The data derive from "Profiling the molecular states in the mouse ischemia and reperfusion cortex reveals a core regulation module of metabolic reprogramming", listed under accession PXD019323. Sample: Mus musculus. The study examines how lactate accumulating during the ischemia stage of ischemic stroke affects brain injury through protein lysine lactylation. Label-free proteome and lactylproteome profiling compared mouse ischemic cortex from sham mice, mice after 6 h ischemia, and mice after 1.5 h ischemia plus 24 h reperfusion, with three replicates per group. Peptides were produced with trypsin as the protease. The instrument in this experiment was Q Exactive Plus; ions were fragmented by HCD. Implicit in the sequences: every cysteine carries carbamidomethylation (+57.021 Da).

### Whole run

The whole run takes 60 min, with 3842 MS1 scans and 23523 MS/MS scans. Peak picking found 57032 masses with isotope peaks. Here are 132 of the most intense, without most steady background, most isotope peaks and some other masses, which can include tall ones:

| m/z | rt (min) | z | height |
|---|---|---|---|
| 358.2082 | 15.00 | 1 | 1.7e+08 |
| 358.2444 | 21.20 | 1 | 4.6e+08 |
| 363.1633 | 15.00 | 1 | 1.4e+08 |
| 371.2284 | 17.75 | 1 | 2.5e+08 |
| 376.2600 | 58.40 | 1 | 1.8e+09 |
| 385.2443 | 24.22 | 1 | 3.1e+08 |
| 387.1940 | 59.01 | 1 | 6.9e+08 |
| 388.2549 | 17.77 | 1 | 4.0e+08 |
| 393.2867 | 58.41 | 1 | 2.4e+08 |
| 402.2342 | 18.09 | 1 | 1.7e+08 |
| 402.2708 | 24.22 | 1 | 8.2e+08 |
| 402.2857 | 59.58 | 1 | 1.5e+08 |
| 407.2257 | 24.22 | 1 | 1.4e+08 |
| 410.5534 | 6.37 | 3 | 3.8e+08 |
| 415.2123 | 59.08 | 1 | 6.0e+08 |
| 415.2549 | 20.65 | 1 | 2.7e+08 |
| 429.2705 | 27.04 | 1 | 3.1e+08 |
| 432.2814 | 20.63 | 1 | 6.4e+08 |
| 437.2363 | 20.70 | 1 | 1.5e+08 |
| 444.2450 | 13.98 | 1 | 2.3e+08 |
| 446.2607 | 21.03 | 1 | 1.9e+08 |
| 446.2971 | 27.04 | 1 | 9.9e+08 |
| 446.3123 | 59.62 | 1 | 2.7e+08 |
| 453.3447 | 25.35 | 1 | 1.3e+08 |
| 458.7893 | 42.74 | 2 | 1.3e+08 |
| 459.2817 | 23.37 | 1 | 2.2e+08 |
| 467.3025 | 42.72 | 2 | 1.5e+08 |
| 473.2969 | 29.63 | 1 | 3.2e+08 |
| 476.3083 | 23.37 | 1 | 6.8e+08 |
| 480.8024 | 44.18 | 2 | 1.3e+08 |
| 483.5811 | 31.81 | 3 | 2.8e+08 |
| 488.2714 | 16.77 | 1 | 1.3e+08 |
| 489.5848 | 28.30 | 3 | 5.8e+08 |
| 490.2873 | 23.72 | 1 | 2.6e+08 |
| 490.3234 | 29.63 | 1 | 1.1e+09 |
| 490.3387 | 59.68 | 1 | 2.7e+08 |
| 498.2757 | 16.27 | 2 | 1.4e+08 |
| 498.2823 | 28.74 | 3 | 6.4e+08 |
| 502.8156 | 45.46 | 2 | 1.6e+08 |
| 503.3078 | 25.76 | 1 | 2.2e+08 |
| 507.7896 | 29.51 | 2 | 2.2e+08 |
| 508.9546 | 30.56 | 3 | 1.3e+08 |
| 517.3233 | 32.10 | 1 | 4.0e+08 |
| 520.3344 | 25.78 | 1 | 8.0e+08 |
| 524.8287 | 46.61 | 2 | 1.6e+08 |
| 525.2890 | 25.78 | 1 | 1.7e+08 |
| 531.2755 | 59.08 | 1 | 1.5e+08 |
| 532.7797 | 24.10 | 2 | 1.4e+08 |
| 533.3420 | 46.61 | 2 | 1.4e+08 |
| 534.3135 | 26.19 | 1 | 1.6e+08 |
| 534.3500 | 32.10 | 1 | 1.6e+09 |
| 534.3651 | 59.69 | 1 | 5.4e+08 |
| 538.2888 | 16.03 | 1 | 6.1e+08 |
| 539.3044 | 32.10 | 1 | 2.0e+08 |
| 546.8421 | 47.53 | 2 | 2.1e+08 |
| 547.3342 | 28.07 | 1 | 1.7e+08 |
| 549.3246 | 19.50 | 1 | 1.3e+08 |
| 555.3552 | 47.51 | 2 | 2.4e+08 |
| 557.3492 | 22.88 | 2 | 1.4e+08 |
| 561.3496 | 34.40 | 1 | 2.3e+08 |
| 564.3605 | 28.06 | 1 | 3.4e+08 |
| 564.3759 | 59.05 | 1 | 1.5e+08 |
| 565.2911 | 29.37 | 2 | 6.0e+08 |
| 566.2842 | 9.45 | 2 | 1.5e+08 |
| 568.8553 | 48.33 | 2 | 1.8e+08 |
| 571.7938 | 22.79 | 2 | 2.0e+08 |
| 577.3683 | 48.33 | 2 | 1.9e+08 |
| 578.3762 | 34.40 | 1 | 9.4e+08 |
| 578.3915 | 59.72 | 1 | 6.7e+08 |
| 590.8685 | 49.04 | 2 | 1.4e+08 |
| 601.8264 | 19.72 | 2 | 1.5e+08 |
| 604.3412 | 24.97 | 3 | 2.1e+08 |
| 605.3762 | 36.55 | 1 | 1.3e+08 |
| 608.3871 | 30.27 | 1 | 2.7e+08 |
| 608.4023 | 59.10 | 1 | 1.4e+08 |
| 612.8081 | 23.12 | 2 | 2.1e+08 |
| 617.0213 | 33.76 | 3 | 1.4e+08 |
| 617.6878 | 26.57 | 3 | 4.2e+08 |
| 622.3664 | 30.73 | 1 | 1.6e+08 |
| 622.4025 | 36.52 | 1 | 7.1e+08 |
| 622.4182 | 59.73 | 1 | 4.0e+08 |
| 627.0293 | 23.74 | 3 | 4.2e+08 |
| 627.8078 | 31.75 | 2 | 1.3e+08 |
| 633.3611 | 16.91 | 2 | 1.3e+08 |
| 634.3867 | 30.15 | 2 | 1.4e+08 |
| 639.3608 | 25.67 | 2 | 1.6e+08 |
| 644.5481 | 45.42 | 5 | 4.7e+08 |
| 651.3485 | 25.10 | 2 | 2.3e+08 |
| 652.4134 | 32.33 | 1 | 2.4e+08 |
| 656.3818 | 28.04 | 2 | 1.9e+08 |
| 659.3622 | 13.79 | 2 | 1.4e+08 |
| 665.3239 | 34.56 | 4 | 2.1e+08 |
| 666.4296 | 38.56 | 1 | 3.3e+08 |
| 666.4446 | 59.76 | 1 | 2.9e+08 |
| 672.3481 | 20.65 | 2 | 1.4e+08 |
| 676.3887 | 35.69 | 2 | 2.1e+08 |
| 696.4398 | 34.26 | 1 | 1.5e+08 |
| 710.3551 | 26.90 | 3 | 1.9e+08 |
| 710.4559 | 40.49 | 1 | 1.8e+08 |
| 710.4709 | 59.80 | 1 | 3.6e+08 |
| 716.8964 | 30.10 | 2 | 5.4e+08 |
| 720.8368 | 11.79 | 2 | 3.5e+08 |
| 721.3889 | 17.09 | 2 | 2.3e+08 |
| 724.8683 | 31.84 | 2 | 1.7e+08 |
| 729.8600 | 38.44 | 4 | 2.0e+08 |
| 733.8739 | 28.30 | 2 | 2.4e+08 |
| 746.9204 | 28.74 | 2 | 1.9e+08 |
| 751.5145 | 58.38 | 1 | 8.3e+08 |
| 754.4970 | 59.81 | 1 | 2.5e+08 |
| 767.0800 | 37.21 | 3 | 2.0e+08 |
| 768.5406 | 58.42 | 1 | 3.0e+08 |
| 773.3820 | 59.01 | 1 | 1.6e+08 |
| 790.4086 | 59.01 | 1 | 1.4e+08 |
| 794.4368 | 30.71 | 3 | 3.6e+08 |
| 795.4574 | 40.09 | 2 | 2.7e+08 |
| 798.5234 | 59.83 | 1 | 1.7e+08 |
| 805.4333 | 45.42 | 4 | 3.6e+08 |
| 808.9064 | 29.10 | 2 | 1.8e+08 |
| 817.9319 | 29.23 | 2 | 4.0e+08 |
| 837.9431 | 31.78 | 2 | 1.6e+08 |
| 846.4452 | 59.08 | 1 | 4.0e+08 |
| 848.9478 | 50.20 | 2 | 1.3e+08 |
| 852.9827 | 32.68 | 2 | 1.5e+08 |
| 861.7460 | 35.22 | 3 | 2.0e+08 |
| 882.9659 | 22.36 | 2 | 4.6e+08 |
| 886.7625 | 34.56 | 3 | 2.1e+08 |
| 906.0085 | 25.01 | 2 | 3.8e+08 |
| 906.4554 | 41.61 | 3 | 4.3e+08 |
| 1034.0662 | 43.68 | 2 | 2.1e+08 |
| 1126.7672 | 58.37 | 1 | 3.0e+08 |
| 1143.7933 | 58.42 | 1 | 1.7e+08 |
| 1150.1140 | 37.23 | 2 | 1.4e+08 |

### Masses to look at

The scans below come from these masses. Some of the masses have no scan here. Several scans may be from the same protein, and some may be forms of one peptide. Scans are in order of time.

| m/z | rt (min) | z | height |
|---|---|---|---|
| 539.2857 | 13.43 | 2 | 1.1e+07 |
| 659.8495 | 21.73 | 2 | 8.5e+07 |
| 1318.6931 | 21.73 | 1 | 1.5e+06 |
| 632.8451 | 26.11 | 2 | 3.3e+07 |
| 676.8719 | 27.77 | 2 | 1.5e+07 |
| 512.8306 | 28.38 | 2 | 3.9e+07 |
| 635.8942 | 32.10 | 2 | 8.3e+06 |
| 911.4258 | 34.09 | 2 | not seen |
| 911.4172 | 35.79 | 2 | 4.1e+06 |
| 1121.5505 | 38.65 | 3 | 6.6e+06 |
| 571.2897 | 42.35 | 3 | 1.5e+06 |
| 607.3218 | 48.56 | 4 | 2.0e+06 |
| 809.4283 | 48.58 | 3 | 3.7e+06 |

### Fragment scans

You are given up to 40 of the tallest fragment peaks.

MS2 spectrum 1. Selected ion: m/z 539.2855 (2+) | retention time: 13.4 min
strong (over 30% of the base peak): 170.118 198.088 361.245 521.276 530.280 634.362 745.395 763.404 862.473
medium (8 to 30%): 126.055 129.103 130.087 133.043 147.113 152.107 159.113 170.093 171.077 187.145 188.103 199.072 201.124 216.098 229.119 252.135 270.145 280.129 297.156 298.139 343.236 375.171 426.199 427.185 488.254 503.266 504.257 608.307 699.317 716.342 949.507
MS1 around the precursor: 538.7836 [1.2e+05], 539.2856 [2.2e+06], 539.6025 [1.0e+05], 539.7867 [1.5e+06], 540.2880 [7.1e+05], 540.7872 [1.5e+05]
Plausible peptides:
- QSVELCK[hydroxyisobutyryl]K (confidence 90%)
Assignments: y1-H2O (129.103), y1-NH3 (130.087), imm C(cam) (133.043), y1 (147.113), a2 (188.103), b2-H2O (198.088), b2-NH3 (199.072), int VE-CO (201.124), b2 (216.098), int VE (229.119), b3-H2O (297.156), b3-NH3 (298.139), y2-H2O (343.236), y2 (361.245), int CK[hydroxyisobutyryl] (375.171), b4-H2O (426.199), b4-NH3 (427.185), int LCK[hydroxyisobutyryl] (488.254), y3-H2O (503.266), y3 (521.276), precursor-H2O++ (530.280), y4 (634.362), b6-H2O (699.317), y5-H2O (745.395), y5 (763.404), y6 (862.473), y7 (949.507)

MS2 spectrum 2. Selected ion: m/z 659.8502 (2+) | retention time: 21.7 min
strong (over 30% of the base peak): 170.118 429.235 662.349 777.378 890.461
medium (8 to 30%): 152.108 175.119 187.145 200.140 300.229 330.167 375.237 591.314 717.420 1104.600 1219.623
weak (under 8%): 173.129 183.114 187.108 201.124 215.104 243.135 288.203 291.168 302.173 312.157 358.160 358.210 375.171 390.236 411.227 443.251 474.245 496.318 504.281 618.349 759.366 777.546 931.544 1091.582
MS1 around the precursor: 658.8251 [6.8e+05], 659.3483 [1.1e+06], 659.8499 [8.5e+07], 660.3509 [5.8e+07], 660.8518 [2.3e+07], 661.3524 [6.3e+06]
Plausible peptides:
- VDK[hydroxyisobutyryl]LDASESLR (confidence 90%)
Assignments: int SL-CO (173.129), y1 (175.119), int SL-H2O (183.114), a2 (187.108), int SL (201.124), b2 (215.104), y2 (288.203), int DK[hydroxyisobutyryl]-CO (302.173), int DK[hydroxyisobutyryl] (330.167), y3-NH3 (358.210), y3 (375.237), b3-H2O (411.227), b3 (429.235), int DK[hydroxyisobutyryl]L (443.251), y4 (504.281), y5 (591.314), y6 (662.349), y7-H2O (759.366), y7 (777.378), y8 (890.461), y9 (1104.600), y10 (1219.623)

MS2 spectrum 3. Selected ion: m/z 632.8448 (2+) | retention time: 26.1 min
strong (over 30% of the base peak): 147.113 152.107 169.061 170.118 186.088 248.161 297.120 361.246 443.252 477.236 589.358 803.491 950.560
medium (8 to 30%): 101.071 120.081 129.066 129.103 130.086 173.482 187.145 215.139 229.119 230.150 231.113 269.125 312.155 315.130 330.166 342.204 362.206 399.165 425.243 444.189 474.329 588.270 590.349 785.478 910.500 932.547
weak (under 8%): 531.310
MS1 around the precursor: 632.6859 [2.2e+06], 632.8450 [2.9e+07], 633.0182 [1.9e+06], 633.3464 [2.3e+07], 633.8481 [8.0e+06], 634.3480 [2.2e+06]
Plausible peptides:
- EGQFK[hydroxyisobutyryl]DIITK (confidence 90%)
Assignments: imm Q (101.071), imm F (120.081), y1-H2O (129.103), y1-NH3 (130.086), y1 (147.113), b2-H2O (169.061), int GQ (186.088), int IT-CO (187.145), int IT (215.139), int DI (229.119), y2-H2O (230.150), y2 (248.161), b3-H2O (297.120), b3 (315.130), int K[hydroxyisobutyryl]D (330.166), int DII (342.204), y3 (361.246), int FK[hydroxyisobutyryl] (362.206), int K[hydroxyisobutyryl]DI (443.252), b4-H2O (444.189), y4 (474.329), int FK[hydroxyisobutyryl]D (477.236), y5 (589.358), y6-H2O (785.478), y6 (803.491), y7-H2O (932.547), y7 (950.560)

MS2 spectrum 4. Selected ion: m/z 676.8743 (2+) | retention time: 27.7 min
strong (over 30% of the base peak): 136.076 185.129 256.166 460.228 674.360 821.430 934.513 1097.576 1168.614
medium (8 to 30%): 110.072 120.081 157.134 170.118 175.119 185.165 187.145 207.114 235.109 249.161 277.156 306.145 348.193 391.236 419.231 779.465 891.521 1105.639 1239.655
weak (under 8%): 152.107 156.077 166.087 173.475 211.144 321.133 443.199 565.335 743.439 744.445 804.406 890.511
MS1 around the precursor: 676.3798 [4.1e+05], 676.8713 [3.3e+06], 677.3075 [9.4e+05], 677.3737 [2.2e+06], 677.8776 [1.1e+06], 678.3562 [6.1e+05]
Plausible peptides:
- IAAYLFK[hydroxyisobutyryl]GNNR (confidence 90%)
Assignments: imm F (120.081), imm Y (136.076), a2 (157.134), y1 (175.119), b2 (185.129), int AY-CO (207.114), int AY (235.109), int YL-CO (249.161), b3 (256.166), int YL (277.156), int AAY (306.145), int AYL (348.193), a4 (391.236), b4 (419.231), y4-NH3 (443.199), y4 (460.228), y5 (674.360), y6-NH3 (804.406), y6 (821.430), y7 (934.513), y8 (1097.576), y9 (1168.614), y10 (1239.655)

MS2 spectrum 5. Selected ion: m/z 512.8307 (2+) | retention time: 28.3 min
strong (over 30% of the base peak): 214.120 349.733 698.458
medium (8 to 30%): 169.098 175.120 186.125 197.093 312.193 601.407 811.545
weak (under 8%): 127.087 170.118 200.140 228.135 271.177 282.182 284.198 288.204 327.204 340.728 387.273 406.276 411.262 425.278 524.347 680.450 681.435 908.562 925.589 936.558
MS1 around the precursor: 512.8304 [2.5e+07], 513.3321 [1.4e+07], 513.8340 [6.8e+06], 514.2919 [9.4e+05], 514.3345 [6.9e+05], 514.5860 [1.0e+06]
Plausible peptides:
- VNIPK[hydroxyisobutyryl]VLR (confidence 90%)
Assignments: y1 (175.120), a2 (186.125), b2-NH3 (197.093), int NI-CO (200.140), b2 (214.120), int NI (228.135), y2-NH3 (271.177), int PK[hydroxyisobutyryl]-CO (284.198), y2 (288.204), int PK[hydroxyisobutyryl] (312.193), b3 (327.204), y5++ (349.733), y3 (387.273), y6++ (406.276), int PK[hydroxyisobutyryl]V (411.262), int IPK[hydroxyisobutyryl] (425.278), int IPK[hydroxyisobutyryl]V (524.347), y4 (601.407), y5-NH3 (681.435), y5 (698.458), y6 (811.545), y7-NH3 (908.562), y7 (925.589)

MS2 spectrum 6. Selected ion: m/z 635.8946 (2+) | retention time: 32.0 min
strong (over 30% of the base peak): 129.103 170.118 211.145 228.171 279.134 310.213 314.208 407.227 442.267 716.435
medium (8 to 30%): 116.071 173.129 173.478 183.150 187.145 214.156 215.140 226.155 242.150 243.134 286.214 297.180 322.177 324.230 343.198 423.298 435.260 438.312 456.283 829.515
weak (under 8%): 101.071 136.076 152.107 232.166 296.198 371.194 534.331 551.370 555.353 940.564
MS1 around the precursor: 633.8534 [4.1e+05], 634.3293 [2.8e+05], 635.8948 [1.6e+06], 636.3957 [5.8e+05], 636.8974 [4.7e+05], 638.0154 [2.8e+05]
Plausible peptides:
- VK[hydroxyisobutyryl]QLPLVKPY (confidence 90%)
Assignments: imm Q (101.071), imm Y (136.076), y2 (279.134), a2 (286.214), b2-H2O (296.198), b2-NH3 (297.180), int PLV (310.213), b2 (314.208), int LPL (324.230), y3 (407.227), int LPLV (423.298), int PLVK (438.312), b3 (442.267), int K[hydroxyisobutyryl]QL (456.283), b4 (555.353), y6 (716.435), y7 (829.515)

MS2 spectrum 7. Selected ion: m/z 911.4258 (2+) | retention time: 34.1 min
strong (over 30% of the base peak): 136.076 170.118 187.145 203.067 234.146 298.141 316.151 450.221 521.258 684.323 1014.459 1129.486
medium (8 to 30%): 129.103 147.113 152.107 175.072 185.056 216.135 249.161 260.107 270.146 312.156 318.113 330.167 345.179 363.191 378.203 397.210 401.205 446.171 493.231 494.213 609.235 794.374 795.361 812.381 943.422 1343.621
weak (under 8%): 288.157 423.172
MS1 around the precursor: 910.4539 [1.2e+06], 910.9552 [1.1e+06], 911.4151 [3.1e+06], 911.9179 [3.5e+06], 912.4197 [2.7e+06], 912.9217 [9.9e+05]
Plausible peptides:
- DSLYK[hydroxyisobutyryl]DAMQYASESK (confidence 90%)
Assignments: y1-H2O (129.103), imm Y (136.076), y1 (147.113), a2 (175.072), b2-H2O (185.056), b2 (203.067), y2-H2O (216.135), y2 (234.146), int MQ (260.107), a3 (288.157), b3-H2O (298.141), b3 (316.151), int DAM (318.113), int K[hydroxyisobutyryl]D (330.167), y3-H2O (345.179), y3 (363.191), int YK[hydroxyisobutyryl] (378.203), int K[hydroxyisobutyryl]DA (401.205), int MQY (423.172), int DAMQ (446.171), y4 (450.221), int YK[hydroxyisobutyryl]D (493.231), y5 (521.258), y6 (684.323), y7-H2O (794.374), y7-NH3 (795.361), y7 (812.381), y8 (943.422), y9 (1014.459), y10 (1129.486), y11 (1343.621)

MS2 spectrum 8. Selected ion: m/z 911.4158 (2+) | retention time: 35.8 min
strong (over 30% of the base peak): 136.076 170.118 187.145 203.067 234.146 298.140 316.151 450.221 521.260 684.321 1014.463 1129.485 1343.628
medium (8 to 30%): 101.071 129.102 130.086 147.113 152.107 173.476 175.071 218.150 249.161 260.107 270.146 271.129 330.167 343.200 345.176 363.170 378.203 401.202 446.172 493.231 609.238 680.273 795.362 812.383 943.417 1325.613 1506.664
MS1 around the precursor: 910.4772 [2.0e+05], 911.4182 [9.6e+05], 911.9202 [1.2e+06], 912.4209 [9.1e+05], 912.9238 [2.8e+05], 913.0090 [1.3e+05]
The same precursor as scan 7, but 2 min later. A modification may sit on another residue here, which would move the fragments between the two sites. Shared peaks include scan 7's b3, y1, y2, y4, y5, y6, y7 and y11.
Plausible peptides:
- DSLYK[Butyryl]DAM[Oxidation]QYASESK (confidence 90%)
Assignments: imm Q (101.071), y1-H2O (129.102), y1-NH3 (130.086), imm Y (136.076), y1 (147.113), a2 (175.071), b2 (203.067), y2 (234.146), b3-H2O (298.140), b3 (316.151), y3-H2O (345.176), int QYA (363.170), y4 (450.221), y5 (521.260), y6 (684.321), y7 (812.383), y11-H2O (1325.613), y11 (1343.628)

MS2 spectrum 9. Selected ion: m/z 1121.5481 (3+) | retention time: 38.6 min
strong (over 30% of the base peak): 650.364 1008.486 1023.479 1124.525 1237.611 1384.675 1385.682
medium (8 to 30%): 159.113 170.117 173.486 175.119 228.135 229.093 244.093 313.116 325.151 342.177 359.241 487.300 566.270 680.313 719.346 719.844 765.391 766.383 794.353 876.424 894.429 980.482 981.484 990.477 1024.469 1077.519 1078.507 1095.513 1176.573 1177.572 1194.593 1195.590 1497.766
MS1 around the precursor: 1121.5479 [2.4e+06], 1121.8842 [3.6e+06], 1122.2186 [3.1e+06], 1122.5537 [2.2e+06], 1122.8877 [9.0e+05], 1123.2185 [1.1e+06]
Plausible peptides:
- SVQNHNNK[hydroxyisobutyryl]SVNESLNNLFITEEDYQALR (confidence 90%)
Assignments: a2 (159.113), y1 (175.119), int VQ (228.135), int NN (229.093), int NE (244.093), int VQN (342.177), y3 (359.241), y4 (487.300), b5 (566.270), y5 (650.364), b6 (680.313), b12++ (719.346), b12++ M+1 (719.844), y6 (765.391), b7 (794.353), b15++ (876.424), y7 (894.429), b8-H2O (990.477), b8 (1008.486), y8 (1023.479), b9-H2O (1077.519), b9 (1095.513), y9 (1124.525), b10-H2O (1176.573), b10-NH3 (1177.572), b10 (1194.593), b10 M+1 (1195.590), y10 (1237.611), y11 (1384.675), y11 M+1 (1385.682), y12 (1497.766)

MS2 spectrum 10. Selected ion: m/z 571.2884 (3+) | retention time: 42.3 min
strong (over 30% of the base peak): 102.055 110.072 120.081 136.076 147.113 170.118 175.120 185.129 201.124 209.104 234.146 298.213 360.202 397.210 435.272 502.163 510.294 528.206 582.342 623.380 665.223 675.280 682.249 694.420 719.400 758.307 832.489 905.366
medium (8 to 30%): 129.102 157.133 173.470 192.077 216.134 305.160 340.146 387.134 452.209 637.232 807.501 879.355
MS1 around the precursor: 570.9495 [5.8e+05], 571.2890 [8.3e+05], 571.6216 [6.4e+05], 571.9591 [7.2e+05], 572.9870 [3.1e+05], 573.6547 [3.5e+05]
Plausible peptides:
- AHMGMFTELAILYSK (confidence 90%)
Assignments: imm E (102.055), imm H (110.072), imm F (120.081), y1-H2O (129.102), imm Y (136.076), y1 (147.113), int LA-CO (157.133), int LA (185.129), b2 (209.104), y2-H2O (216.134), y2 (234.146), int LAI (298.213), b3 (340.146), y3 (397.210), y4 (510.294), b5 (528.206), y5 (623.380), b6 (675.280), y6 (694.420), b7-H2O (758.307), y7 (807.501), b8 (905.366)

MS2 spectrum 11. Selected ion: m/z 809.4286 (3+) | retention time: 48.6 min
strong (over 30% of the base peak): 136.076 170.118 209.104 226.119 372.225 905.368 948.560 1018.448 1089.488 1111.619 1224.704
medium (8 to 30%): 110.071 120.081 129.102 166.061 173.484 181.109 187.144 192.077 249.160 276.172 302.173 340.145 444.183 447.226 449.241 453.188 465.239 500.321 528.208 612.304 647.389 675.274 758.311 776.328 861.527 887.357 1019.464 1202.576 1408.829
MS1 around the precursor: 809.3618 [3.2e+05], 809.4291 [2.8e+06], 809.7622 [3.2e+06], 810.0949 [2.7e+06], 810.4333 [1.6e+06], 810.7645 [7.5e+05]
Compared with scan 10, the neutral mass is about 714.42 Da heavier. Recurring here: scan 10's b2, b3, b5, b6 and b8. Moved by the same mass: scan 10's y1 to 861.527 (y6 here), y2 to 948.560 (y7 here), y3 to 1111.619 (y8 here), y4 to 1224.704 (y9 here), y6 to 1408.829 (y11 here).
Plausible peptides:
- AHMGMFTELAILYSK[hydroxyisobutyryl]FKPQK (confidence 90%)
Assignments: imm H (110.071), imm F (120.081), y1-H2O (129.102), imm Y (136.076), a2 (181.109), b2 (209.104), int PQ (226.119), int FK (276.172), int SK[hydroxyisobutyryl] (302.173), b3 (340.145), y3 (372.225), b8-H2O++ (444.183), int YSK[hydroxyisobutyryl]-H2O (447.226), int SK[hydroxyisobutyryl]F (449.241), b8++ (453.188), int YSK[hydroxyisobutyryl] (465.239), y4 (500.321), b5 (528.208), int YSK[hydroxyisobutyryl]F (612.304), y5 (647.389), b6 (675.274), b7-H2O (758.311), b7 (776.328), y6 (861.527), b8-H2O (887.357), b8 (905.368), y7 (948.560), b9 (1018.448), b10 (1089.488), y8 (1111.619), b11 (1202.576), y9 (1224.704), y11 (1408.829)

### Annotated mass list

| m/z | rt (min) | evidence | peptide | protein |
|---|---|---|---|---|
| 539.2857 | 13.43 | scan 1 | QSVELCK[hydroxyisobutyryl]K | Cltc |
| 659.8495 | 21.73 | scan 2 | VDK[hydroxyisobutyryl]LDASESLR | Cltc |
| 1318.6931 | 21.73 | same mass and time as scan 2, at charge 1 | VDK[hydroxyisobutyryl]LDASESLR | Cltc |
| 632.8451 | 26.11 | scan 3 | EGQFK[hydroxyisobutyryl]DIITK | Cltc |
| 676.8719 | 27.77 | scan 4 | IAAYLFK[hydroxyisobutyryl]GNNR | Cltc |
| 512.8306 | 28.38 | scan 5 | VNIPK[hydroxyisobutyryl]VLR | Cltc |
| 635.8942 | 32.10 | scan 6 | VK[hydroxyisobutyryl]QLPLVKPY | Cltc |
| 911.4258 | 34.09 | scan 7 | DSLYK[hydroxyisobutyryl]DAMQYASESK | Cltc |
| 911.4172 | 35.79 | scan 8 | DSLYK[Butyryl]DAM[Oxidation]QYASESK | Cltc |
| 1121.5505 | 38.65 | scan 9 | SVQNHNNK[hydroxyisobutyryl]SVNESLNNLFITEEDYQALR | Cltc |
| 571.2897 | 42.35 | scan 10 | AHMGMFTELAILYSK | Cltc |
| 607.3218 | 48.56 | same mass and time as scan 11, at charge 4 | AHMGMFTELAILYSK[hydroxyisobutyryl]FKPQK | Cltc |
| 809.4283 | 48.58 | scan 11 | AHMGMFTELAILYSK[hydroxyisobutyryl]FKPQK | Cltc |

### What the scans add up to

- Scans 1, 2, 3, 4, 5, 6, 7, 8, 9, 10 and 11: 10 peptides of Clathrin heavy chain 1 (Cltc, Q68FD5). These scans cover residues 1312-1331, 1343-1350, 1388-1397, 1442-1451, 1454-1481, 1510-1520, 1523-1545 and 1610-1620 of its 1675 residues.